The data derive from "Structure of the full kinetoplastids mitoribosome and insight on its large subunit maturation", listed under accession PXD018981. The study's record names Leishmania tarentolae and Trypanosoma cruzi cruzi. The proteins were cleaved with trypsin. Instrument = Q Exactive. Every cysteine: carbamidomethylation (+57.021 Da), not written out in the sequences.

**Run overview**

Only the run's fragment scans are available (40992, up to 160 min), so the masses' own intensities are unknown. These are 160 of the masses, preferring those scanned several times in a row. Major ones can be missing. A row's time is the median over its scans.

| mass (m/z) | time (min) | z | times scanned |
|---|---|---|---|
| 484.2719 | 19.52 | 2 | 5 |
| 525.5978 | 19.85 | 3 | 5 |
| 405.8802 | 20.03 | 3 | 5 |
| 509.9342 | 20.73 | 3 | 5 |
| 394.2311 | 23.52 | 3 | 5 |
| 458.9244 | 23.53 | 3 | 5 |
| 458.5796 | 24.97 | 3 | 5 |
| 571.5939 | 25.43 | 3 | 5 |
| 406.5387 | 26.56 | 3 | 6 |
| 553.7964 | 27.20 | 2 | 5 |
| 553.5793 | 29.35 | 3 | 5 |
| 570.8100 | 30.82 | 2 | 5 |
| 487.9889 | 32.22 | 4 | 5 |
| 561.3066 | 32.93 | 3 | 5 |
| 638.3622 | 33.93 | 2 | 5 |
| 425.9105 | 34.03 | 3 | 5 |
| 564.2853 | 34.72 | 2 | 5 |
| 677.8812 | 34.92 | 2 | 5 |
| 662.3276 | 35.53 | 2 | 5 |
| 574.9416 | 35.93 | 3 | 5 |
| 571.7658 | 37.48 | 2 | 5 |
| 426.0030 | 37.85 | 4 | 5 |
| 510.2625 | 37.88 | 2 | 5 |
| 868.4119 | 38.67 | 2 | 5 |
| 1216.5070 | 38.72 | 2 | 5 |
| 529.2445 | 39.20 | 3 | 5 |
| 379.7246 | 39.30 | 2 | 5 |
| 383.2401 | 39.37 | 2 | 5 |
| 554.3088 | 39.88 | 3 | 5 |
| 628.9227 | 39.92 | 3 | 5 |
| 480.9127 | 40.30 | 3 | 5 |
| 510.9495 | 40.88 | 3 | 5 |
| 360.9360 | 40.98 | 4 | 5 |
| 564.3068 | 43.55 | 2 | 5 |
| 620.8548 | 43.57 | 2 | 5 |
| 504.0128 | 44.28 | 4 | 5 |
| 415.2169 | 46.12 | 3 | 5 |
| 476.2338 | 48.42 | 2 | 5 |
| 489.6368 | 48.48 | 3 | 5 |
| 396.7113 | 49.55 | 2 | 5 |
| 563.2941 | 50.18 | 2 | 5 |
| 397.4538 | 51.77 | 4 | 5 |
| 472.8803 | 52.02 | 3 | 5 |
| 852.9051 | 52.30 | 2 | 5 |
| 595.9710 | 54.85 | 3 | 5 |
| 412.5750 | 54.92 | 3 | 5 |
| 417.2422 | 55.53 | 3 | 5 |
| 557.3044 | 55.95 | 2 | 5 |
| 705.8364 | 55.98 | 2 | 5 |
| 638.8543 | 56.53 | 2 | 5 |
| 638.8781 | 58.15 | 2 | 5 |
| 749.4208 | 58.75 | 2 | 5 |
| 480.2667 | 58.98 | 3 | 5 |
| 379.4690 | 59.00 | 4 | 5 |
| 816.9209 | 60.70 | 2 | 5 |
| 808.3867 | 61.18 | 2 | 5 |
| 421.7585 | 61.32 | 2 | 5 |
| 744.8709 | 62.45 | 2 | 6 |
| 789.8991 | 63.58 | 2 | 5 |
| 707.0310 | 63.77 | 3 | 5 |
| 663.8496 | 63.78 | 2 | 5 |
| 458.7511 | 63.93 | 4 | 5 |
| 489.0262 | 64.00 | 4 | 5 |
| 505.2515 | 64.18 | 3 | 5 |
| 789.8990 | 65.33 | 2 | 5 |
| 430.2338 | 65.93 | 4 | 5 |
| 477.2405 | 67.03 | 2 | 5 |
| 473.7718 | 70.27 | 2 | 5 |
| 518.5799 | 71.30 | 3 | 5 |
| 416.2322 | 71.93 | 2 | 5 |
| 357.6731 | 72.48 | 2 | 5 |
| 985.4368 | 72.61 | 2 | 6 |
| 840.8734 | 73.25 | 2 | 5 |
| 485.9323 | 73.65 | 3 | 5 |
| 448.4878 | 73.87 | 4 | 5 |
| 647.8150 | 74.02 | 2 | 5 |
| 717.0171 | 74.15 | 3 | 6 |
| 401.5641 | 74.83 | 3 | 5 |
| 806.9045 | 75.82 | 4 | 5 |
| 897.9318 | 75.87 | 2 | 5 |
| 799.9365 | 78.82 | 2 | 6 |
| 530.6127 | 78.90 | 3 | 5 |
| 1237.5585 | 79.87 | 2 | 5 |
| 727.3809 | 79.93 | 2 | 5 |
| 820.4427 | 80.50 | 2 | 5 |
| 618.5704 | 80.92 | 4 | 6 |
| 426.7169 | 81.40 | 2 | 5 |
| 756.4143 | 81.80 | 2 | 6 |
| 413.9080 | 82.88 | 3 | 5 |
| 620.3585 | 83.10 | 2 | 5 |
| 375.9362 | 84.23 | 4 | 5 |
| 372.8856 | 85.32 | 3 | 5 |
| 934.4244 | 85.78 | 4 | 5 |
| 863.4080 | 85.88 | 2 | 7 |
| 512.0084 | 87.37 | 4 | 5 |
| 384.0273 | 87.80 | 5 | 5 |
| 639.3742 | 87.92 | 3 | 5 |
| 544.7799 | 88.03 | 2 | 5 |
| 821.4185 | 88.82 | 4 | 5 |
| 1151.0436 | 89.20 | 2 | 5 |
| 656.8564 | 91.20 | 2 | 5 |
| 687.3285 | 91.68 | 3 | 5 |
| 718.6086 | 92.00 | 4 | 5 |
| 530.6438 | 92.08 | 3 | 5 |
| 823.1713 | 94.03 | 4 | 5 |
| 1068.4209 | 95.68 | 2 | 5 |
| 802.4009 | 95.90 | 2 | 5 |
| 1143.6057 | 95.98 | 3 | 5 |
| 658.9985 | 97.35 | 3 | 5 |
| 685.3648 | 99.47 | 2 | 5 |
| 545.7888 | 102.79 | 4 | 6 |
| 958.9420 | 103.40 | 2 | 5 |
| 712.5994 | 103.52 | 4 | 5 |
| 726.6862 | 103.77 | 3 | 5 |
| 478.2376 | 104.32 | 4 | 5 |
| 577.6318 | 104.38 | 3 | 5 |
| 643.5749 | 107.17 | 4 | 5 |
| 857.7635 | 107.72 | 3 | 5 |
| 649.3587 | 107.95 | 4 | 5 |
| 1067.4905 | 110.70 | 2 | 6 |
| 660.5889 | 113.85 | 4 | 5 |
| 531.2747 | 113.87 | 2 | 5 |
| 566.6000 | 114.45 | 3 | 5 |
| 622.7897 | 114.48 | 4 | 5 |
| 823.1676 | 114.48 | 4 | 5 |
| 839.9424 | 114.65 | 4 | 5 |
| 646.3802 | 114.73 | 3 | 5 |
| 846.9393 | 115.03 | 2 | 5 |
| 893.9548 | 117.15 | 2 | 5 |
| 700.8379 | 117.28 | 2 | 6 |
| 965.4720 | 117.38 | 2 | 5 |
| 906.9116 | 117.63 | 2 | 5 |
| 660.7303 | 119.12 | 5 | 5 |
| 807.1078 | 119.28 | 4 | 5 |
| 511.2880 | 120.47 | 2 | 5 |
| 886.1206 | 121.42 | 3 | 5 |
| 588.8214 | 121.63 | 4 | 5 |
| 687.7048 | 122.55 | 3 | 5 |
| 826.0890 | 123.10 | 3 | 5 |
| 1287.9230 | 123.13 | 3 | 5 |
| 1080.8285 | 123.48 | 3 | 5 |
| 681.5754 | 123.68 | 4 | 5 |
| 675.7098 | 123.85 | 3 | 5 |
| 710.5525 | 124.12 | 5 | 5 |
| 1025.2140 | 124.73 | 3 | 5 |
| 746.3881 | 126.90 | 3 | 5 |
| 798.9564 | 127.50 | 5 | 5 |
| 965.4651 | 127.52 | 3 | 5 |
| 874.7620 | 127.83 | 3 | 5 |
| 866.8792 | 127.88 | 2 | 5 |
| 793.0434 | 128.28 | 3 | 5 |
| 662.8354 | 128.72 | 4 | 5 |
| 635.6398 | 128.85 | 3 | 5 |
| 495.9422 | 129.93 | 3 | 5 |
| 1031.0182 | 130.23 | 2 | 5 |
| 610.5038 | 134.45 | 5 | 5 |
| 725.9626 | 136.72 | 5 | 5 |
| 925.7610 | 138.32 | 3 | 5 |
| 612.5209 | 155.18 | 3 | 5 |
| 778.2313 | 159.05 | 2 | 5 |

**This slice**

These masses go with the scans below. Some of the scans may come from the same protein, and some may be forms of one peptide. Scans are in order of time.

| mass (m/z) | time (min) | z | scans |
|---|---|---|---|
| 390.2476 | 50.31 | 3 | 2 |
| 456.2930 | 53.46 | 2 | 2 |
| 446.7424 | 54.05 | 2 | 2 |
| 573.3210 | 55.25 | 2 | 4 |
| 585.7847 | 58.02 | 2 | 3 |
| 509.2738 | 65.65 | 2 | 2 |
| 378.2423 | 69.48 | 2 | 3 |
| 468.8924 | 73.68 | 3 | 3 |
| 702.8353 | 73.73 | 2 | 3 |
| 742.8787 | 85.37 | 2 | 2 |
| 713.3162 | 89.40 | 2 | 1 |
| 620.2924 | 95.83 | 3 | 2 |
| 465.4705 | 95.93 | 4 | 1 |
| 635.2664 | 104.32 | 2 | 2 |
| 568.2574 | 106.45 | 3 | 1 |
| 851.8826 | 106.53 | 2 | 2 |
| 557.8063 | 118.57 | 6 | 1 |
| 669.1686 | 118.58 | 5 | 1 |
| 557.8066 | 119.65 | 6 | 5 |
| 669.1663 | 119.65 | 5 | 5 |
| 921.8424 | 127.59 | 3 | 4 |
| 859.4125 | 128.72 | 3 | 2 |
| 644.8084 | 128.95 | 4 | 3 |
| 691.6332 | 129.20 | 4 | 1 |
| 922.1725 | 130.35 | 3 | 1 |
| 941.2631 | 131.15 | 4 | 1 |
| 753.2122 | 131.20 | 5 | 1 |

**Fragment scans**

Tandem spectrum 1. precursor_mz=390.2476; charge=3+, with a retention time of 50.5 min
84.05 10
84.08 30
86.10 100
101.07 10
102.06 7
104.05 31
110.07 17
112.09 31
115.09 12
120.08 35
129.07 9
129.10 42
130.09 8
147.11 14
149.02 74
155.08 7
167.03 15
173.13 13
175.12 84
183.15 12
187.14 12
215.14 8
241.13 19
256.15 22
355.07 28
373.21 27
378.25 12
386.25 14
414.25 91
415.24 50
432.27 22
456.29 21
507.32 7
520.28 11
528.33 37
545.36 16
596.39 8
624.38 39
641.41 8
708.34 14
Assignment: TRGVPLLTRR
Reliability: 0.99
Other candidates: none
Protein: Small ribosomal subunit protein mS41 (LtaPh_3306500, A0A640KQY2)
Peak assignments: 86.10 (L/I immonium) | 112.09 (R-NH3 immonium) | 175.12 (y1) | 187.14 (internal-LT-CO) | 215.14 (internal-LT) | 241.13 (b2-NH3) | 256.15 (b5^2) | 378.25 (y6^2) | 386.25 (a4) | 414.25 (b4) | 415.24 (y3-NH3) | 432.27 (y3) | 456.29 (y8^2) | 528.33 (y4-NH3) | 545.36 (y4) | 596.39 (a6) | 624.38 (b6) | 641.41 (y5-NH3)

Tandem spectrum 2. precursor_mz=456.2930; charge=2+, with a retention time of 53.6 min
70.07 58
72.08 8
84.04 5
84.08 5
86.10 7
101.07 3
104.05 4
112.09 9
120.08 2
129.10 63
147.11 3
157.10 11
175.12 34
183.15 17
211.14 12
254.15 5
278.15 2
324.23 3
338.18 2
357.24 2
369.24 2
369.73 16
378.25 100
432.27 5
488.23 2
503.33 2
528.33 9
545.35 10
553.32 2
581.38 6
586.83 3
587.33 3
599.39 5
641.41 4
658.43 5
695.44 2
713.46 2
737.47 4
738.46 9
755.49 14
Relative to scan 1, the neutral mass is about 257.15 Da lighter. The peaks in common include scan 1's y1, y3, y4 and y6^2. Moved by the same mass: that scan's b4 to 157.10 (b2 here).
Assignment: GVPLLTRR
Reliability: 0.98
Other candidates: none
Protein: Small ribosomal subunit protein mS41 (LtaPh_3306500, A0A640KQY2)
Peak assignments: 70.07 (P immonium) | 72.08 (V immonium) | 86.10 (L/I immonium) | 112.09 (R-NH3 immonium) | 129.10 (a2) | 157.10 (b2) | 175.12 (y1) | 183.15 (internal-PL-CO) | 211.14 (internal-PL) | 254.15 (b3) | 324.23 (internal-PLL) | 369.73 (y6-NH3^2) | 378.25 (y6^2) | 432.27 (y3) | 528.33 (y4-NH3) | 545.35 (y4) | 581.38 (internal-PLLTR) | 641.41 (y5-NH3) | 658.43 (y5) | 737.47 (b7) | 738.46 (y6-NH3) | 755.49 (y6)

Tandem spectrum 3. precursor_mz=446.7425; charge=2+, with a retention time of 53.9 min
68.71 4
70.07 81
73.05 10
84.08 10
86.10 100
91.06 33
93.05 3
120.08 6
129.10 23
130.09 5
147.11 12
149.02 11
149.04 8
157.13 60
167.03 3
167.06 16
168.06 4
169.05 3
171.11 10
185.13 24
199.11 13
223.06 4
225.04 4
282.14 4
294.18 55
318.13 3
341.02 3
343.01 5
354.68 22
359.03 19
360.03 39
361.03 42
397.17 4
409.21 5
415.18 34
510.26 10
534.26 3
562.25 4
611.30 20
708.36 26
Assignment: LAPTTDFK
Reliability: 0.99
Other candidates: none
Protein: Small ribosomal subunit protein mS41 (LtaPh_3306500, A0A640KQY2)
Peak assignments: 70.07 (P immonium) | 84.08 (K-NH3 immonium) | 86.10 (L/I immonium) | 120.08 (F immonium) | 129.10 (y1-H2O) | 130.09 (y1-NH3) | 147.11 (y1) | 157.13 (a2) | 171.11 (internal-PT-CO) | 185.13 (b2) | 199.11 (internal-PT) | 294.18 (y2) | 318.13 (internal-TTD) | 354.68 (y6^2) | 409.21 (y3) | 415.18 (internal-PTTD) | 510.26 (y4) | 562.25 (internal-PTTDF) | 611.30 (y5) | 708.36 (y6)

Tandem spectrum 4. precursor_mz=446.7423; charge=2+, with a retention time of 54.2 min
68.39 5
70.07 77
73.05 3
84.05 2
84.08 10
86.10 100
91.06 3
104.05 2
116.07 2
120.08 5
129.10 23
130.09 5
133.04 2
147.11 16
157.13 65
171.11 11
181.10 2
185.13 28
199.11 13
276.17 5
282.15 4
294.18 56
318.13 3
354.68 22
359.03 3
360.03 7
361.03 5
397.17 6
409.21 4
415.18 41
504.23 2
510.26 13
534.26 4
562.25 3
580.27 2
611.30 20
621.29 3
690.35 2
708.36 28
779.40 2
Same precursor as scan 3 and at about the same time. Shared peaks include that scan's b2, y1, y2, y3, y4, y5, y6 and y6^2.
Assignment: LAPTTDFK
Reliability: 0.99
Other candidates: none
Protein: Small ribosomal subunit protein mS41 (LtaPh_3306500, A0A640KQY2)
Peak assignments: 70.07 (P immonium) | 84.08 (K-NH3 immonium) | 86.10 (L/I immonium) | 120.08 (F immonium) | 129.10 (y1-H2O) | 130.09 (y1-NH3) | 147.11 (y1) | 157.13 (a2) | 171.11 (internal-PT-CO) | 181.10 (internal-PT-H2O) | 185.13 (b2) | 199.11 (internal-PT) | 276.17 (y2-H2O) | 294.18 (y2) | 318.13 (internal-TTD) | 354.68 (y6^2) | 409.21 (y3) | 415.18 (internal-PTTD) | 510.26 (y4) | 562.25 (internal-PTTDF) | 611.30 (y5) | 690.35 (y6-H2O) | 708.36 (y6) | 779.40 (y7)

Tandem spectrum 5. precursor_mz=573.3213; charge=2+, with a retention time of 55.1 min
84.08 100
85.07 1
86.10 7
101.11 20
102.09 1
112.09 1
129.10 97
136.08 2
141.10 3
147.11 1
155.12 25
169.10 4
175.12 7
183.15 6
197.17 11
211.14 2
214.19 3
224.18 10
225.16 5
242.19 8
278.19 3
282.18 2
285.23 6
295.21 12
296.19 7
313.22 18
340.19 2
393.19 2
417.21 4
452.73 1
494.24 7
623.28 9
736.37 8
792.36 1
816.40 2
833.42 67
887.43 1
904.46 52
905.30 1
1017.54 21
Assignment: KLAPIETSMR
Reliability: 0.99
Other candidates: none
Protein: Small ribosomal subunit protein mS41 (LtaPh_3306500, A0A640KQY2)
Peak assignments: 84.08 (K-NH3 immonium) | 86.10 (L/I immonium) | 101.11 (a1) | 112.09 (R-NH3 immonium) | 141.10 (internal-AP-CO) | 169.10 (internal-AP) | 175.12 (y1) | 183.15 (internal-PI-CO) | 211.14 (internal-PI) | 214.19 (a2) | 224.18 (b2-H2O) | 225.16 (b2-NH3) | 242.19 (b2) | 282.18 (internal-LAP) | 285.23 (a3) | 295.21 (b3-H2O) | 296.19 (b3-NH3) | 313.22 (b3) | 340.19 (internal-PIE) | 393.19 (y3) | 417.21 (y7^2) | 452.73 (y8^2) | 494.24 (y4) | 623.28 (y5) | 736.37 (y6) | 816.40 (y7-NH3) | 833.42 (y7) | 887.43 (y8-NH3) | 904.46 (y8) | 1017.54 (y9)

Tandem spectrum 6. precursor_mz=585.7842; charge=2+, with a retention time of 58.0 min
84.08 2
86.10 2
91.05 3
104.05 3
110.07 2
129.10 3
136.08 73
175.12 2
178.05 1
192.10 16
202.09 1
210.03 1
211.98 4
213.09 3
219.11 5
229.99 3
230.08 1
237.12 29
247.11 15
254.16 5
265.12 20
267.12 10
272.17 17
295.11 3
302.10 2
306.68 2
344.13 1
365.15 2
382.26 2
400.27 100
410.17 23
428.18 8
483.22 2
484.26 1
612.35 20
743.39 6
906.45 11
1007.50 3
Assignment: YTYMPDPRK
Reliability: 0.99
Other candidates: none
Protein: Small ribosomal subunit protein mS41 (LtaPh_3306500, A0A640KQY2)
Peak assignments: 84.08 (K-NH3 immonium) | 104.05 (M immonium) | 129.10 (y1-H2O) | 136.08 (Y immonium) | 213.09 (internal-PD) | 237.12 (a2) | 247.11 (b2-H2O) | 254.16 (internal-PR) | 265.12 (b2) | 267.12 (internal-YM-CO) | 295.11 (internal-YM) | 306.68 (y5^2) | 344.13 (internal-MPD) | 382.26 (y3-H2O) | 400.27 (y3) | 410.17 (b3-H2O) | 428.18 (b3) | 612.35 (y5) | 743.39 (y6) | 906.45 (y7) | 1007.50 (y8)

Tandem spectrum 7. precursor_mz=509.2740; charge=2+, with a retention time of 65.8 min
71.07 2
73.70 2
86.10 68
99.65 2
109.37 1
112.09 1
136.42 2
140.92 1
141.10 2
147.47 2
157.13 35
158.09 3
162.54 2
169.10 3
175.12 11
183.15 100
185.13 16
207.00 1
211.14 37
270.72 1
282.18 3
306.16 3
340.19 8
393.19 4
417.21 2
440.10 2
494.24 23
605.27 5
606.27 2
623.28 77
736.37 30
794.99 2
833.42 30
Against scan 5, the neutral mass is about 128.09 Da lighter. The peaks in common include that scan's y1, y3, y4, y5, y6, y7 and y7^2. Shifted by that mass: that scan's b3 to 185.13 (b2 here).
Assignment: LAPIETSMR
Reliability: 0.99
Other candidates: none
Protein: Small ribosomal subunit protein mS41 (LtaPh_3306500, A0A640KQY2)
Peak assignments: 86.10 (L/I immonium) | 112.09 (R-NH3 immonium) | 141.10 (internal-AP-CO) | 157.13 (a2) | 158.09 (y1-NH3) | 169.10 (internal-AP) | 175.12 (y1) | 183.15 (internal-PI-CO) | 185.13 (b2) | 211.14 (internal-PI) | 282.18 (b3) | 306.16 (y2) | 340.19 (internal-PIE) | 393.19 (y3) | 417.21 (y7^2) | 494.24 (y4) | 605.27 (y5-H2O) | 623.28 (y5) | 736.37 (y6) | 833.42 (y7)

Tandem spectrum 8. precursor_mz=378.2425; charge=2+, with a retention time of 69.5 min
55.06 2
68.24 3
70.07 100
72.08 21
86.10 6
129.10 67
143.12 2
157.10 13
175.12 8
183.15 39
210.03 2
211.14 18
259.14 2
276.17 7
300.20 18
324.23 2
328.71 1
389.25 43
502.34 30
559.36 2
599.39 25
Against scan 2, this peptide measures about 156.10 Da lighter. Shared peaks include scan 2's b2 and y1. Moved by the same mass, divided by the ion's charge: scan 2's y3 to 276.17 (y2 here), y4 to 389.25 (y3 here), y5 to 502.34 (y4 here), y6 to 599.39 (y5 here), y6^2 to 300.20 (y5^2 here).
Assignment: GVPLLTR
Reliability: 0.99
Other candidates: none
Protein: Small ribosomal subunit protein mS41 (LtaPh_3306500, A0A640KQY2)
Peak assignments: 70.07 (P immonium) | 72.08 (V immonium) | 86.10 (L/I immonium) | 129.10 (a2) | 157.10 (b2) | 175.12 (y1) | 183.15 (internal-PL-CO) | 211.14 (internal-PL) | 259.14 (y2-NH3) | 276.17 (y2) | 300.20 (y5^2) | 324.23 (internal-PLL) | 389.25 (y3) | 502.34 (y4) | 599.39 (y5)

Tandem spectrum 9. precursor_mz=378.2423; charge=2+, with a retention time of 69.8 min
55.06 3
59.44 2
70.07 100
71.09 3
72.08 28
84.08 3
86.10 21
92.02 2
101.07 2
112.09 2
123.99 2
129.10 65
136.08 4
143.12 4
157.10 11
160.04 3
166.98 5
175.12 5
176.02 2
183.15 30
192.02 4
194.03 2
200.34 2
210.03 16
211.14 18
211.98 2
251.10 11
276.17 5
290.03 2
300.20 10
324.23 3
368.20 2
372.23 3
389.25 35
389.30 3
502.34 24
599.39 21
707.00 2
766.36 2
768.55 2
The same precursor as scan 8 and at about the same time. The peaks in common include scan 8's b2, y1, y2, y3, y4, y5 and y5^2.
Assignment: GVPLLTR
Reliability: 0.99
Other candidates: none
Protein: Small ribosomal subunit protein mS41 (LtaPh_3306500, A0A640KQY2)
Peak assignments: 70.07 (P immonium) | 72.08 (V immonium) | 86.10 (L/I immonium) | 112.09 (R-NH3 immonium) | 129.10 (a2) | 157.10 (b2) | 175.12 (y1) | 183.15 (internal-PL-CO) | 211.14 (internal-PL) | 276.17 (y2) | 300.20 (y5^2) | 324.23 (internal-PLL) | 372.23 (y3-NH3) | 389.25 (y3) | 502.34 (y4) | 599.39 (y5)

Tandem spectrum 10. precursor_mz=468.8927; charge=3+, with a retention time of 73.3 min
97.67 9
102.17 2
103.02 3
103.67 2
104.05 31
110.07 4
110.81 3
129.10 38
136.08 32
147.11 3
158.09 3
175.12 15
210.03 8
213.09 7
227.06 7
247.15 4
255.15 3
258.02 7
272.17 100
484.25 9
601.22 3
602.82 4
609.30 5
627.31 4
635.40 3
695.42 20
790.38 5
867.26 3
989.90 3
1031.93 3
Assignment: AYKYTYMPDPR
Reliability: 0.99
Other candidates: none
Protein: Small ribosomal subunit protein mS41 (LtaPh_3306500, A0A640KQY2)
Peak assignments: 104.05 (M immonium) | 136.08 (Y immonium) | 158.09 (y1-NH3) | 175.12 (y1) | 213.09 (internal-PD) | 255.15 (y2-NH3) | 272.17 (y2) | 484.25 (y4) | 609.30 (b5-H2O) | 627.31 (b5) | 790.38 (b6)

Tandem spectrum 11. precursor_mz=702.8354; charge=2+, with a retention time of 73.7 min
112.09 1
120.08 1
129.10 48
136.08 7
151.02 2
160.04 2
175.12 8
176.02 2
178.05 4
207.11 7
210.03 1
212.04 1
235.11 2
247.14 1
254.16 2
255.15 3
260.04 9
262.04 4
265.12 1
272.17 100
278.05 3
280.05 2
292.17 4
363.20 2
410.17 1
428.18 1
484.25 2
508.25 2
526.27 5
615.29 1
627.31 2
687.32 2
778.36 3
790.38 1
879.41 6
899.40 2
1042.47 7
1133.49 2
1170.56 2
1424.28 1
The same neutral mass as scan 10, at another charge and at about the same time. Shared peaks include that scan's b5, b6, y1, y2 and y4.
Assignment: AYKYTYMPDPR
Reliability: 0.99
Other candidates: none
Protein: Small ribosomal subunit protein mS41 (LtaPh_3306500, A0A640KQY2)
Peak assignments: 112.09 (R-NH3 immonium) | 136.08 (Y immonium) | 175.12 (y1) | 207.11 (a2) | 235.11 (b2) | 254.16 (y2-H2O) | 255.15 (y2-NH3) | 265.12 (internal-YT) | 272.17 (y2) | 292.17 (internal-YK) | 363.20 (b3) | 410.17 (internal-YTY-H2O) | 428.18 (internal-YTY) | 484.25 (y4) | 508.25 (b4-H2O) | 526.27 (b4) | 615.29 (y5) | 627.31 (b5) | 778.36 (y6) | 790.38 (b6) | 879.41 (y7) | 1042.47 (y8) | 1133.49 (b9) | 1170.56 (y9)

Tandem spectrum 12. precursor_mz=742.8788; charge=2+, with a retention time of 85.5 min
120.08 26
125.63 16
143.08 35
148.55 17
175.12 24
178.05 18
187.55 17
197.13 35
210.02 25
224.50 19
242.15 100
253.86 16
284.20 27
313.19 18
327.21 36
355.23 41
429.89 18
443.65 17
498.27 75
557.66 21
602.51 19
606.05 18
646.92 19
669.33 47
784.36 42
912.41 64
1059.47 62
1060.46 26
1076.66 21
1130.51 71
Assignment: AAVLAFQN[Deamidated]GNPPER
Reliability: 0.99
Other candidates: none
Protein: Small ribosomal subunit protein mS41 (LtaPh_3306500, A0A640KQY2)
Peak assignments: 120.08 (F immonium) | 143.08 (b2) | 175.12 (y1) | 242.15 (b3) | 284.20 (internal-AVL) | 355.23 (b4) | 498.27 (y4) | 669.33 (y6) | 784.36 (y7) | 912.41 (y8) | 1059.47 (y9) | 1130.51 (y10)

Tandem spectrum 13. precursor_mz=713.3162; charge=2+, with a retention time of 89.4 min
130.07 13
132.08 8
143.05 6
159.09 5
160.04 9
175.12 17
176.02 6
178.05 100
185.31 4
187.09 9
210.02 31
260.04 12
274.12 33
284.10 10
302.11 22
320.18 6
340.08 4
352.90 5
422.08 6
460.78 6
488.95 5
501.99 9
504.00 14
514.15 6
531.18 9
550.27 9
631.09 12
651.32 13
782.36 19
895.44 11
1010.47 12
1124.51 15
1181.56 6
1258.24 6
Assignment: DWNDLMTCSKR
Reliability: 0.99
Other candidates: none
Protein: Small ribosomal subunit protein mS41 (LtaPh_3306500, A0A640KQY2)
Peak assignments: 159.09 (W immonium) | 175.12 (y1) | 274.12 (a2) | 284.10 (b2-H2O) | 302.11 (b2) | 514.15 (b4-NH3) | 531.18 (b4) | 550.27 (y4) | 651.32 (y5) | 782.36 (y6) | 895.44 (y7) | 1010.47 (y8) | 1124.51 (y9)

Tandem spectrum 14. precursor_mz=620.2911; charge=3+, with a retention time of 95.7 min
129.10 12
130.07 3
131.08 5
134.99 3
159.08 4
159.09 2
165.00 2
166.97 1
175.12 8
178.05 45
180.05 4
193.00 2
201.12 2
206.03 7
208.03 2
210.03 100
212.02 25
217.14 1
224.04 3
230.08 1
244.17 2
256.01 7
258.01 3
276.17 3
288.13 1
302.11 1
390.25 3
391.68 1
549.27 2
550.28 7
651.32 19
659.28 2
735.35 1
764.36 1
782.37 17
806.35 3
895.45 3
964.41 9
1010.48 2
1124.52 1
Compared with scan 13, the neutral mass is about 433.23 Da heavier. Shared peaks include that scan's y1, y4, y5, y6, y7, y8 and y9. Shifted by that mass: scan 13's b2 to 735.35 (b6 here), b4 to 964.41 (b8 here).
Assignment: GTFKDWNDLMTCSKR
Reliability: 0.99
Other candidates: none
Protein: Small ribosomal subunit protein mS41 (LtaPh_3306500, A0A640KQY2)
Peak assignments: 131.08 (a2) | 159.08 (b2) | 159.09 (W immonium) | 175.12 (y1) | 288.13 (b3-H2O) | 390.25 (y3) | 391.68 (y6^2) | 549.27 (b5) | 550.28 (y4) | 651.32 (y5) | 735.35 (b6) | 764.36 (y6-H2O) | 782.37 (y6) | 895.45 (y7) | 964.41 (b8) | 1010.48 (y8) | 1124.52 (y9)

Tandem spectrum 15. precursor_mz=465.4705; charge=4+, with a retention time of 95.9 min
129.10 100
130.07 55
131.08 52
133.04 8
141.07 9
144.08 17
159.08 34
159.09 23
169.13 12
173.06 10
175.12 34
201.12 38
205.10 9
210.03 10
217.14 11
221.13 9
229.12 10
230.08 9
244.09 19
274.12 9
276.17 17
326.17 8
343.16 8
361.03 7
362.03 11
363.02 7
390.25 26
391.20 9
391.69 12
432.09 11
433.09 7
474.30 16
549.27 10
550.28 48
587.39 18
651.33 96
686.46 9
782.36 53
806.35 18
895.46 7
Same neutral mass as scan 14, in a different charge state and at about the same time. The peaks in common include that scan's b2, y1, y3, y4, y5, y6 and y6^2.
Assignment: GTFKDWNDLMTCSKR
Reliability: 0.99
Other candidates: none
Protein: Small ribosomal subunit protein mS41 (LtaPh_3306500, A0A640KQY2)
Peak assignments: 131.08 (a2) | 133.04 (C(cam) immonium) | 141.07 (b2-H2O) | 159.08 (b2) | 159.09 (W immonium) | 175.12 (y1) | 201.12 (internal-DL-CO) | 229.12 (internal-DL) | 230.08 (internal-ND) | 276.17 (internal-FK) | 326.17 (y5^2) | 343.16 (internal-NDL) | 390.25 (y3) | 391.20 (internal-FKD) | 391.69 (y6^2) | 550.28 (y4) | 651.33 (y5) | 782.36 (y6)

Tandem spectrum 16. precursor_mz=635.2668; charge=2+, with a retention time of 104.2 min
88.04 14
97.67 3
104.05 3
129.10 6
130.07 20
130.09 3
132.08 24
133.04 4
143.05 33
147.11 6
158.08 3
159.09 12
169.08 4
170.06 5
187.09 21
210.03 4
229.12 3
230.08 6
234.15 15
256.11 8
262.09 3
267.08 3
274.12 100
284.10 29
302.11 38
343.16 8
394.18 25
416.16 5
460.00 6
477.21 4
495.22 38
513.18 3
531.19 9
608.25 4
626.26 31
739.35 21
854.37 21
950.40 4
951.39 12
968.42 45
Relative to scan 13, this peptide measures about 156.10 Da lighter. Shared peaks include scan 13's b2 and b4. Moved by the same mass: that scan's y4 to 394.18 (y3 here), y5 to 495.22 (y4 here), y6 to 626.26 (y5 here), y7 to 739.35 (y6 here), y8 to 854.37 (y7 here).
Assignment: DWNDLMTCSK
Reliability: 0.99
Other candidates: none
Protein: Small ribosomal subunit protein mS41 (LtaPh_3306500, A0A640KQY2)
Peak assignments: 88.04 (a1) | 104.05 (M immonium) | 129.10 (y1-H2O) | 130.09 (y1-NH3) | 133.04 (C(cam) immonium) | 147.11 (y1) | 159.09 (W immonium) | 229.12 (internal-DL) | 230.08 (internal-ND) | 234.15 (y2) | 262.09 (internal-TC) | 274.12 (a2) | 284.10 (b2-H2O) | 302.11 (b2) | 343.16 (internal-NDL) | 394.18 (y3) | 416.16 (b3) | 477.21 (y4-H2O) | 495.22 (y4) | 513.18 (b4-H2O) | 531.19 (b4) | 608.25 (y5-H2O) | 626.26 (y5) | 739.35 (y6) | 854.37 (y7) | 950.40 (y8-H2O) | 951.39 (y8-NH3) | 968.42 (y8)

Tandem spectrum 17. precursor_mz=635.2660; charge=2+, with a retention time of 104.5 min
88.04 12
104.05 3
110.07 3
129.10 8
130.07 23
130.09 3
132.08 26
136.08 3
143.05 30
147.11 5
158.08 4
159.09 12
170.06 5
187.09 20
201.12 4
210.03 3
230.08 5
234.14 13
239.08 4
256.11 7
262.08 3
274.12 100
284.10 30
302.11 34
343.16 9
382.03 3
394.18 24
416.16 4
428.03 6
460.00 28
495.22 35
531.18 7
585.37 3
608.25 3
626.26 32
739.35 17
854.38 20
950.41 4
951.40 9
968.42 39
The same precursor as scan 16 and at about the same time. The peaks in common include that scan's y1, y2, y3, y4, y5, y6, y7 and y8.
Assignment: DWNDLMTCSK
Reliability: 0.99
Other candidates: none
Protein: Small ribosomal subunit protein mS41 (LtaPh_3306500, A0A640KQY2)
Peak assignments: 88.04 (a1) | 104.05 (M immonium) | 129.10 (y1-H2O) | 130.09 (y1-NH3) | 147.11 (y1) | 159.09 (W immonium) | 230.08 (internal-ND) | 234.14 (y2) | 262.08 (internal-TC) | 274.12 (a2) | 284.10 (b2-H2O) | 302.11 (b2) | 343.16 (internal-NDL) | 394.18 (y3) | 416.16 (b3) | 495.22 (y4) | 531.18 (b4) | 608.25 (y5-H2O) | 626.26 (y5) | 739.35 (y6) | 854.38 (y7) | 950.41 (y8-H2O) | 951.40 (y8-NH3) | 968.42 (y8)

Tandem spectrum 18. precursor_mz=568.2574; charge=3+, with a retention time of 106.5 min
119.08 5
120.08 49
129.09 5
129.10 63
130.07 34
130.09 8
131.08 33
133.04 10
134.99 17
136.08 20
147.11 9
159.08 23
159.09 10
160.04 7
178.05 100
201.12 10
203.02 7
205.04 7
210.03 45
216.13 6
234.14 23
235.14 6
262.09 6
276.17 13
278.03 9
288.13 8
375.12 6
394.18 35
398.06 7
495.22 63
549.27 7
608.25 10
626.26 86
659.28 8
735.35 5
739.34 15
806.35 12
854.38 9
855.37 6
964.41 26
Compared with scan 14, the neutral mass is about 156.10 Da lighter. The peaks in common include scan 14's b2, b5, b6 and b8. Shifted by that mass: scan 14's y3 to 234.14 (y2 here), y4 to 394.18 (y3 here), y5 to 495.22 (y4 here), y6 to 626.26 (y5 here), y7 to 739.34 (y6 here).
Assignment: GTFKDWNDLMTCSK
Reliability: 0.99
Other candidates: none
Protein: Small ribosomal subunit protein mS41 (LtaPh_3306500, A0A640KQY2)
Peak assignments: 120.08 (F immonium) | 129.10 (y1-H2O) | 130.09 (y1-NH3) | 131.08 (a2) | 133.04 (C(cam) immonium) | 147.11 (y1) | 159.08 (b2) | 159.09 (W immonium) | 216.13 (y2-H2O) | 234.14 (y2) | 262.09 (internal-TC) | 276.17 (internal-FK) | 288.13 (b3-H2O) | 394.18 (y3) | 495.22 (y4) | 549.27 (b5) | 608.25 (y5-H2O) | 626.26 (y5) | 735.35 (b6) | 739.34 (y6) | 854.38 (y7) | 964.41 (b8)

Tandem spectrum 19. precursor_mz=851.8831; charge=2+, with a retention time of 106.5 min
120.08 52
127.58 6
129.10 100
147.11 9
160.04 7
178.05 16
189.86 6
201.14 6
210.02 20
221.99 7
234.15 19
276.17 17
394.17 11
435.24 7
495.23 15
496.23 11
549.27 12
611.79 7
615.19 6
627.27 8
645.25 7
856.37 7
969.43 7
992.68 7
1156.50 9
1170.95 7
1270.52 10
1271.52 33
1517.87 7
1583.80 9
The same neutral mass as scan 18, at another charge and at about the same time. Shared peaks include that scan's b5, y1, y2, y3 and y4.
Assignment: GTFKDWNDLMTCSK
Reliability: 0.90
Other candidates: none
Protein: Small ribosomal subunit protein mS41 (LtaPh_3306500, A0A640KQY2)
Peak assignments: 120.08 (F immonium) | 129.10 (y1-H2O) | 147.11 (y1) | 234.15 (y2) | 394.17 (y3) | 495.23 (y4) | 549.27 (b5)

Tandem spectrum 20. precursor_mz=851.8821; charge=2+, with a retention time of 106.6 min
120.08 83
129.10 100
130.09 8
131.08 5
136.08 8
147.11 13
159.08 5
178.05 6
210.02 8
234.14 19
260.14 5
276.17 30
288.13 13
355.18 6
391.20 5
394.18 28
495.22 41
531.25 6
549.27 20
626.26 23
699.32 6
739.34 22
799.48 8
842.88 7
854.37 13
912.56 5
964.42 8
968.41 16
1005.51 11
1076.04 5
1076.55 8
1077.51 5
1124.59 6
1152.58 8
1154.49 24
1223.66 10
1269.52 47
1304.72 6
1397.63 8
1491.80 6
Same neutral mass as scan 18, in a different charge state and at about the same time. The peaks in common include that scan's b8, y1, y2, y3, y4, y5, y6 and y7.
Assignment: GTFKDWNDLMTCSK
Reliability: 0.99
Other candidates: none
Protein: Small ribosomal subunit protein mS41 (LtaPh_3306500, A0A640KQY2)
Peak assignments: 120.08 (F immonium) | 129.10 (y1-H2O) | 130.09 (y1-NH3) | 131.08 (a2) | 147.11 (y1) | 159.08 (b2) | 234.14 (y2) | 276.17 (internal-FK) | 288.13 (b3-H2O) | 391.20 (internal-FKD) | 394.18 (y3) | 495.22 (y4) | 531.25 (b5-H2O) | 549.27 (b5) | 626.26 (y5) | 699.32 (y11^2) | 739.34 (y6) | 842.88 (p-H2O^2) | 854.37 (y7) | 964.42 (b8) | 968.41 (y8) | 1077.51 (b9) | 1154.49 (y9) | 1269.52 (y10) | 1397.63 (y11)

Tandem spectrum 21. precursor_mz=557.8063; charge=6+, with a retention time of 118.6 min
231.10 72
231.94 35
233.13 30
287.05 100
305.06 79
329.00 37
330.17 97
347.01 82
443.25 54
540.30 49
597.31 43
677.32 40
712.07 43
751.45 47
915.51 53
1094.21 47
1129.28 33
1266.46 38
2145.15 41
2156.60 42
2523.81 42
Assignment: TEVLPVVIRPPTSYVPNHEVFLEKADVHR
Reliability: 0.60
Other candidates: something unlisted (confidence 0.40)
Protein: Small ribosomal subunit protein mS41 (LtaPh_3306500, A0A640KQY2), if the peptide is right
Peak assignments: 231.10 (b2) | 330.17 (b3) | 443.25 (b4) | 540.30 (b5) | 597.31 (y5)

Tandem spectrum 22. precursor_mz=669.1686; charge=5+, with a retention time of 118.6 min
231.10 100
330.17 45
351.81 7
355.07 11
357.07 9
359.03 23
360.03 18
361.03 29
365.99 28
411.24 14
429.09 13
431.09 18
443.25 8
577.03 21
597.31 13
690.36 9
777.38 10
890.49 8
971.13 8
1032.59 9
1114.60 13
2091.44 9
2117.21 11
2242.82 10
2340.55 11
Assignment: TEVLPVVIRPPTSYVPNHEVFLEKADVHR
Reliability: 0.60
Other candidates: something unlisted (confidence 0.40)
Protein: Small ribosomal subunit protein mS41 (LtaPh_3306500, A0A640KQY2), if the peptide is right
Peak assignments: 231.10 (b2) | 330.17 (b3) | 411.24 (y3) | 443.25 (b4) | 597.31 (y5) | 1114.60 (y9)

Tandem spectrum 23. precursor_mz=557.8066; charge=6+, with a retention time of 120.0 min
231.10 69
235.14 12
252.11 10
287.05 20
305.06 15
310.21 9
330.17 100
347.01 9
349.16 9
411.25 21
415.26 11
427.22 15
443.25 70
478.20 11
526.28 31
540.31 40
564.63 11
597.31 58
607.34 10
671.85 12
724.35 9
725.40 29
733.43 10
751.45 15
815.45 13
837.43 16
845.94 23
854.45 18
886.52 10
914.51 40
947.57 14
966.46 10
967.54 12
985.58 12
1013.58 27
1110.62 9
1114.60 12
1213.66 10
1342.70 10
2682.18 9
Assignment: TEVLPVVIRPPTSYVPNHEVFLEKADVHR
Reliability: 0.99
Other candidates: none
Protein: Small ribosomal subunit protein mS41 (LtaPh_3306500, A0A640KQY2)
Peak assignments: 231.10 (b2) | 252.11 (internal-NH) | 310.21 (internal-VLP) | 330.17 (b3) | 349.16 (internal-PNH) | 411.25 (y3) | 415.26 (a4) | 443.25 (b4) | 478.20 (internal-PNHE) | 526.28 (y4) | 540.31 (b5) | 597.31 (y5) | 607.34 (y10^2) | 671.85 (y11^2) | 724.35 (internal-PNHEVF) | 725.40 (y6) | 837.43 (y7-NH3) | 845.94 (y14^2) | 854.45 (y7) | 967.54 (y8) | 1114.60 (y9) | 1213.66 (y10) | 1342.70 (y11)

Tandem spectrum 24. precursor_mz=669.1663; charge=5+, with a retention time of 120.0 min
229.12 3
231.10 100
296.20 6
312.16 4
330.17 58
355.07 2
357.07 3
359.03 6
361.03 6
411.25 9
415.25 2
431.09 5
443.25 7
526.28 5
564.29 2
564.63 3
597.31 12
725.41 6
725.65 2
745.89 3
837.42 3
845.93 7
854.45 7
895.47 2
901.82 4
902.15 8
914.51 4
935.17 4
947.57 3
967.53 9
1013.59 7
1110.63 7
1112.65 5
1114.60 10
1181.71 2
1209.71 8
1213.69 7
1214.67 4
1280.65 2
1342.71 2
The same neutral mass as scan 23, at another charge and at about the same time. Recurring here: scan 23's y5, y6, y7, y8, y9, y10, y11 and y14^2.
Assignment: TEVLPVVIRPPTSYVPNHEVFLEKADVHR
Reliability: 0.99
Other candidates: none
Protein: Small ribosomal subunit protein mS41 (LtaPh_3306500, A0A640KQY2)
Peak assignments: 229.12 (internal-EV) | 231.10 (b2) | 296.20 (internal-PVV) | 312.16 (b3-H2O) | 330.17 (b3) | 411.25 (y3) | 415.25 (a4) | 443.25 (b4) | 526.28 (y4) | 564.29 (y14^3) | 564.63 (y14^3 iso1) | 597.31 (y5) | 725.41 (y6) | 837.42 (y7-NH3) | 845.93 (y14^2) | 854.45 (y7) | 895.47 (y15^2) | 901.82 (y23^3) | 902.15 (y23^3 iso1) | 967.53 (y8) | 1114.60 (y9) | 1213.69 (y10) | 1342.71 (y11)

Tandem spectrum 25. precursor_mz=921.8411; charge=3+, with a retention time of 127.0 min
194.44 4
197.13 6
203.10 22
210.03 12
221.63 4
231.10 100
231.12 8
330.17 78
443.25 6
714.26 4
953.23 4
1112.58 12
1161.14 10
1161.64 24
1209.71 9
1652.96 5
Against scan 24, the neutral mass is about 578.29 Da lighter. Shared peaks include scan 24's b2, b3 and b4.
Assignment: TEVLPVVIRPPTSYVPNHEVFLEK
Reliability: 0.60
Other candidates: something unlisted (confidence 0.40)
Protein: Small ribosomal subunit protein mS41 (LtaPh_3306500, A0A640KQY2), if the peptide is right
Peak assignments: 197.13 (internal-PV) | 203.10 (a2) | 231.10 (b2) | 330.17 (b3) | 443.25 (b4) | 1112.58 (y9) | 1161.14 (y20^2) | 1161.64 (y20^2 iso1)

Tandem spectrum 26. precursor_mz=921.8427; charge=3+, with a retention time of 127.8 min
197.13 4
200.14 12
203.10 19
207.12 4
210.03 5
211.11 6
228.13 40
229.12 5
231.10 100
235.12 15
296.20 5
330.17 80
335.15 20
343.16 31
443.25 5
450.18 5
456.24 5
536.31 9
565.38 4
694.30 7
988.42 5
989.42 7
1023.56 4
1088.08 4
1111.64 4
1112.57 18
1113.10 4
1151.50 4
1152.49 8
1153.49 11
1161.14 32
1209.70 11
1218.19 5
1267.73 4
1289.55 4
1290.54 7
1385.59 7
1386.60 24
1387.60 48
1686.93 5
Compared with scan 24, this peptide measures about 578.29 Da lighter. Recurring here: scan 24's b2, b3 and b4. Shifted by that mass: scan 24's y9 to 536.31 (y4 here).
Assignment: TEVLPVVIRPPTSYVPNHEVFLEK
Reliability: 0.60
Other candidates: something unlisted (confidence 0.40)
Protein: Small ribosomal subunit protein mS41 (LtaPh_3306500, A0A640KQY2), if the peptide is right
Peak assignments: 197.13 (internal-PV) | 203.10 (a2) | 211.11 (internal-EV-H2O) | 229.12 (internal-EV) | 231.10 (b2) | 296.20 (internal-PVV) | 330.17 (b3) | 443.25 (b4) | 536.31 (y4) | 565.38 (internal-PVVIR) | 1112.57 (y9) | 1161.14 (y20^2)
Likely interfering peptide: NLDIPHYYLFDDCR (2+, m/z 920.92): 228.13 (b2) | 335.15 (y2) | 343.16 (b3) | 450.18 (y3) | 988.42 (y7) | 1385.59 (y10)

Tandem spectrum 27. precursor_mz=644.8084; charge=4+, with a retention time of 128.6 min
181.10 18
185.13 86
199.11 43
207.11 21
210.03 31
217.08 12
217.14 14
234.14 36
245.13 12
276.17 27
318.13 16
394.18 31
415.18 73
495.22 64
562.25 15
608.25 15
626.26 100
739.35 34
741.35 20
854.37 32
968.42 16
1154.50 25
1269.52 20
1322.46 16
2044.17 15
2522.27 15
Compared with scan 19, this peptide measures about 873.45 Da heavier. The peaks in common include that scan's y2, y3 and y4.
Assignment: LAPTTDFKGTFKDWNDLMTCSK
Reliability: 0.90
Other candidates: none
Protein: Small ribosomal subunit protein mS41 (LtaPh_3306500, A0A640KQY2)
Peak assignments: 181.10 (internal-PT-H2O) | 185.13 (b2) | 199.11 (internal-PT) | 217.08 (internal-TD) | 234.14 (y2) | 276.17 (internal-FK) | 318.13 (internal-TTD) | 394.18 (y3) | 415.18 (internal-PTTD) | 495.22 (y4) | 562.25 (internal-PTTDF) | 608.25 (y5-H2O) | 626.26 (y5) | 739.35 (y6) | 854.37 (y7) | 968.42 (y8) | 1154.50 (y9) | 1269.52 (y10)

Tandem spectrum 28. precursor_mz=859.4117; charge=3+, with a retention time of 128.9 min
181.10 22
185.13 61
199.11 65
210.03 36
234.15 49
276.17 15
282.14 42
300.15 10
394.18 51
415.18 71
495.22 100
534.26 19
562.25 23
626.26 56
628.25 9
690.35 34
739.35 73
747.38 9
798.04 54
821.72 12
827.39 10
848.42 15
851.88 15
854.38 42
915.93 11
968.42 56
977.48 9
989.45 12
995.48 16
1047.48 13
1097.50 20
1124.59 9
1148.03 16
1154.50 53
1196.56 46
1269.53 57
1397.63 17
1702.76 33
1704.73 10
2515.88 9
Same neutral mass as scan 27, in a different charge state and at about the same time. Recurring here: scan 27's y3, y4, y5, y6, y7, y8, y9 and y10.
Assignment: LAPTTDFKGTFKDWNDLMTCSK
Reliability: 0.99
Other candidates: none
Protein: Small ribosomal subunit protein mS41 (LtaPh_3306500, A0A640KQY2)
Peak assignments: 181.10 (internal-PT-H2O) | 185.13 (b2) | 199.11 (internal-PT) | 234.15 (y2) | 276.17 (internal-FK) | 282.14 (internal-PTT-H2O) | 300.15 (internal-PTT) | 394.18 (y3) | 415.18 (internal-PTTD) | 495.22 (y4) | 562.25 (internal-PTTDF) | 626.26 (y5) | 690.35 (internal-PTTDFK) | 739.35 (y6) | 798.04 (y20^3) | 821.72 (y21^3) | 851.88 (y14^2) | 854.38 (y7) | 915.93 (y15^2) | 968.42 (y8) | 1097.50 (y18^2) | 1148.03 (y19^2) | 1154.50 (y9) | 1196.56 (y20^2) | 1269.53 (y10) | 1397.63 (y11) | 1702.76 (y14)

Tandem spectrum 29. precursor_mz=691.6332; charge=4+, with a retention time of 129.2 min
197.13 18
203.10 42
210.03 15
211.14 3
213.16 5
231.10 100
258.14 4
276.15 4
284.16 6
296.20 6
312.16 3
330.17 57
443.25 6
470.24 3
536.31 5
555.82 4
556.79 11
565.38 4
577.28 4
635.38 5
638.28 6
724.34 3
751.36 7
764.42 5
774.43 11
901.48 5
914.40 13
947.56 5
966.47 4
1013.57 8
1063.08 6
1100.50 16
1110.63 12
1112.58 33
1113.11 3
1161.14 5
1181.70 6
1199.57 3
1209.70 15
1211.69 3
Against scan 24, this peptide measures about 578.29 Da lighter. Shared peaks include that scan's b2, b3 and b4. Shifted by that mass, divided by the ion's charge: scan 24's y7 to 276.15 (y2 here), y9 to 536.31 (y4 here), y11 to 764.42 (y6 here), y14^2 to 556.79 (y9^2 here).
Assignment: TEVLPVVIRPPTSYVPNHEVFLEK
Reliability: 0.90
Other candidates: none
Protein: Small ribosomal subunit protein mS41 (LtaPh_3306500, A0A640KQY2)
Peak assignments: 197.13 (internal-PV) | 203.10 (a2) | 211.14 (internal-LP) | 213.16 (internal-VL) | 231.10 (b2) | 258.14 (y2-H2O) | 276.15 (y2) | 296.20 (internal-PVV) | 312.16 (b3-H2O) | 330.17 (b3) | 443.25 (b4) | 536.31 (y4) | 556.79 (y9^2) | 565.38 (internal-PVVIR) | 577.28 (internal-PNHEV) | 635.38 (y5) | 724.34 (internal-PNHEVF) | 764.42 (y6) | 774.43 (y20^3) | 901.48 (y7) | 1063.08 (y18^2) | 1112.58 (y9) | 1161.14 (y20^2)

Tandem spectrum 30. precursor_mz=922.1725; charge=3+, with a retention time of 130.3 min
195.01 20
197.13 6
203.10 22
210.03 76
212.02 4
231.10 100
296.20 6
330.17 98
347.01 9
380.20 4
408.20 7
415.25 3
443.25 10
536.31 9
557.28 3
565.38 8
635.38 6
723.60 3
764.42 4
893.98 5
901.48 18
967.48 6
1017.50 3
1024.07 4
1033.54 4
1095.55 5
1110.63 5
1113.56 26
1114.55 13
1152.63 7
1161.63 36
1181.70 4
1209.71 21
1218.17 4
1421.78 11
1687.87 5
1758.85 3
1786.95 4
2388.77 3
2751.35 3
Compared with scan 29, the neutral mass is about 0.99 Da heavier. Shared peaks include scan 29's b2, b3, b4, y4, y5, y6 and y7. Shifted by that mass, divided by the ion's charge: that scan's y9 to 1113.56, y9^2 to 557.28, y20^2 to 1161.63.
Assignment: TEVLPVVIRPPTSYVPN[Deamidated]HEVFLEK
Reliability: 0.90
Other candidates: none
Protein: Small ribosomal subunit protein mS41 (LtaPh_3306500, A0A640KQY2)
Peak assignments: 197.13 (internal-PV) | 203.10 (a2) | 231.10 (b2) | 296.20 (internal-PVV) | 330.17 (b3) | 415.25 (a4) | 443.25 (b4) | 536.31 (y4) | 557.28 (y9^2) | 565.38 (internal-PVVIR) | 635.38 (y5) | 764.42 (y6) | 901.48 (y7) | 1095.55 (y9-H2O) | 1113.56 (y9) | 1152.63 (y20-H2O^2) | 1161.63 (y20^2) | 1218.17 (y21^2)

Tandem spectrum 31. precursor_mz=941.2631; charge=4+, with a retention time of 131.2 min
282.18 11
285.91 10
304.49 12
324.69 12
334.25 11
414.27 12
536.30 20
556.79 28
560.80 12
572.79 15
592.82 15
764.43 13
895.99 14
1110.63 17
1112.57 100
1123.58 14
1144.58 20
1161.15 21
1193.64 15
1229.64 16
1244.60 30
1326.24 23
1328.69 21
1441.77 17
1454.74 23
Compared with scan 29, the neutral mass is about 998.52 Da heavier. The peaks in common include that scan's y4, y6, y9, y9^2 and y20^2. Moved by the same mass: scan 29's b2 to 1229.64 (b11 here), b3 to 1328.69 (b12 here), b4 to 1441.77 (b13 here).
Assignment: LAPIETSMRTEVLPVVIRPPTSYVPNHEVFLEK
Reliability: 0.60
Other candidates: something unlisted (confidence 0.40)
Protein: Small ribosomal subunit protein mS41 (LtaPh_3306500, A0A640KQY2), if the peptide is right
Peak assignments: 282.18 (b3) | 536.30 (y4) | 556.79 (y9^2) | 764.43 (y6) | 1112.57 (y9) | 1161.15 (y20^2) | 1193.64 (y10-H2O) | 1229.64 (b11) | 1328.69 (b12) | 1441.77 (b13)

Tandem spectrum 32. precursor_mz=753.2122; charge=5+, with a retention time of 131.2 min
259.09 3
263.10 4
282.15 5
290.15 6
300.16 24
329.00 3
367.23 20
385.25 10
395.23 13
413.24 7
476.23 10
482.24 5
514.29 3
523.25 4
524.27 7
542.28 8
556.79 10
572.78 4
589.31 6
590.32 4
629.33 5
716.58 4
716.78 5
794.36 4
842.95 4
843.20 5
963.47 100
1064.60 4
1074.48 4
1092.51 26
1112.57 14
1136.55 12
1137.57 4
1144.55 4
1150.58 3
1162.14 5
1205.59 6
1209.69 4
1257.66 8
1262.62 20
Assignment: LAPIETSMRTEVLPVVIRPPTSYVPNHEVFLEK
Reliability: 0.60
Other candidates: something unlisted (confidence 0.40)
Protein: Small ribosomal subunit protein mS41 (LtaPh_3306500, A0A640KQY2), if the peptide is right
Peak assignments: 542.28 (b10-NH3^2) | 556.79 (y9^2) | 1112.57 (y9)
Likely interfering peptide: ELGLEPNYLWDR (2+, m/z 752.88): 290.15 (y2) | 300.16 (b3) | 413.24 (b4) | 476.23 (y3) | 589.31 (y4) | 963.47 (y7) | 1092.51 (y8) | 1205.59 (y9) | 1262.62 (y10)

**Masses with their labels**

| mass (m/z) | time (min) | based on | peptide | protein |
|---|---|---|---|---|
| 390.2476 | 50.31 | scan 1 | TRGVPLLTRR | Small ribosomal subunit protein mS41 (A0A640KQY2) |
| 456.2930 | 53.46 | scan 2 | GVPLLTRR | Small ribosomal subunit protein mS41 (A0A640KQY2) |
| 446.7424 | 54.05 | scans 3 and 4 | LAPTTDFK | Small ribosomal subunit protein mS41 (A0A640KQY2) |
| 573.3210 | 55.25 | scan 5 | KLAPIETSMR | Small ribosomal subunit protein mS41 (A0A640KQY2) |
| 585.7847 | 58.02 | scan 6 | YTYMPDPRK | Small ribosomal subunit protein mS41 (A0A640KQY2) |
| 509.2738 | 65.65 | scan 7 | LAPIETSMR | Small ribosomal subunit protein mS41 (A0A640KQY2) |
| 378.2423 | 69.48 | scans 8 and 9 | GVPLLTR | Small ribosomal subunit protein mS41 (A0A640KQY2) |
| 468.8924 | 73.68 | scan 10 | AYKYTYMPDPR | Small ribosomal subunit protein mS41 (A0A640KQY2) |
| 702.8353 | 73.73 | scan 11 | AYKYTYMPDPR | Small ribosomal subunit protein mS41 (A0A640KQY2) |
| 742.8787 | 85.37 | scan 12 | AAVLAFQN[Deamidated]GNPPER | Small ribosomal subunit protein mS41 (A0A640KQY2) |
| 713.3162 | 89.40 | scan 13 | DWNDLMTCSKR | Small ribosomal subunit protein mS41 (A0A640KQY2) |
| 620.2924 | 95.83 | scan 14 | GTFKDWNDLMTCSKR | Small ribosomal subunit protein mS41 (A0A640KQY2) |
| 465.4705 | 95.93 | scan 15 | GTFKDWNDLMTCSKR | Small ribosomal subunit protein mS41 (A0A640KQY2) |
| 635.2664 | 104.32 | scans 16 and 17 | DWNDLMTCSK | Small ribosomal subunit protein mS41 (A0A640KQY2) |
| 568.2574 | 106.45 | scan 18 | GTFKDWNDLMTCSK | Small ribosomal subunit protein mS41 (A0A640KQY2) |
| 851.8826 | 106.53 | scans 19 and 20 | GTFKDWNDLMTCSK | Small ribosomal subunit protein mS41 (A0A640KQY2) |
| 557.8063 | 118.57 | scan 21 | TEVLPVVIRPPTSYVPNHEVFLEKADVHR (uncertain) | Small ribosomal subunit protein mS41 (A0A640KQY2), if the peptide is right |
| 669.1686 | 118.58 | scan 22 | TEVLPVVIRPPTSYVPNHEVFLEKADVHR (uncertain) | Small ribosomal subunit protein mS41 (A0A640KQY2), if the peptide is right |
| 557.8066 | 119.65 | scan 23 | TEVLPVVIRPPTSYVPNHEVFLEKADVHR | Small ribosomal subunit protein mS41 (A0A640KQY2) |
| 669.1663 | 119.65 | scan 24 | TEVLPVVIRPPTSYVPNHEVFLEKADVHR | Small ribosomal subunit protein mS41 (A0A640KQY2) |
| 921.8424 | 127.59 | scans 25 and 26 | TEVLPVVIRPPTSYVPNHEVFLEK (uncertain) | Small ribosomal subunit protein mS41 (A0A640KQY2), if the peptide is right |
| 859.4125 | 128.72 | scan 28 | LAPTTDFKGTFKDWNDLMTCSK | Small ribosomal subunit protein mS41 (A0A640KQY2) |
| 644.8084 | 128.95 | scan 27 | LAPTTDFKGTFKDWNDLMTCSK | Small ribosomal subunit protein mS41 (A0A640KQY2) |
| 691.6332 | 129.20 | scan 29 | TEVLPVVIRPPTSYVPNHEVFLEK | Small ribosomal subunit protein mS41 (A0A640KQY2) |
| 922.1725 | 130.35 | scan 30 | TEVLPVVIRPPTSYVPN[Deamidated]HEVFLEK | Small ribosomal subunit protein mS41 (A0A640KQY2) |
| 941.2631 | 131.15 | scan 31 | LAPIETSMRTEVLPVVIRPPTSYVPNHEVFLEK (uncertain) | Small ribosomal subunit protein mS41 (A0A640KQY2), if the peptide is right |
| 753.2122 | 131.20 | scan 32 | LAPIETSMRTEVLPVVIRPPTSYVPNHEVFLEK (uncertain) | Small ribosomal subunit protein mS41 (A0A640KQY2), if the peptide is right |

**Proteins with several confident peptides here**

- Scans 1, 2, 3, 4, 5, 6, 7, 8, 9, 10, 11, 12, 13, 14, 15, 16, 17, 18, 19, 20, 23, 24, 27, 28, 29 and 30: 16 peptides of Small ribosomal subunit protein mS41 (LtaPh_3306500, A0A640KQY2). These scans cover residues 17-89, 93-102 and 106-119 of its 190 residues. Scans 21, 22, 25, 26, 31 and 32 may belong here too.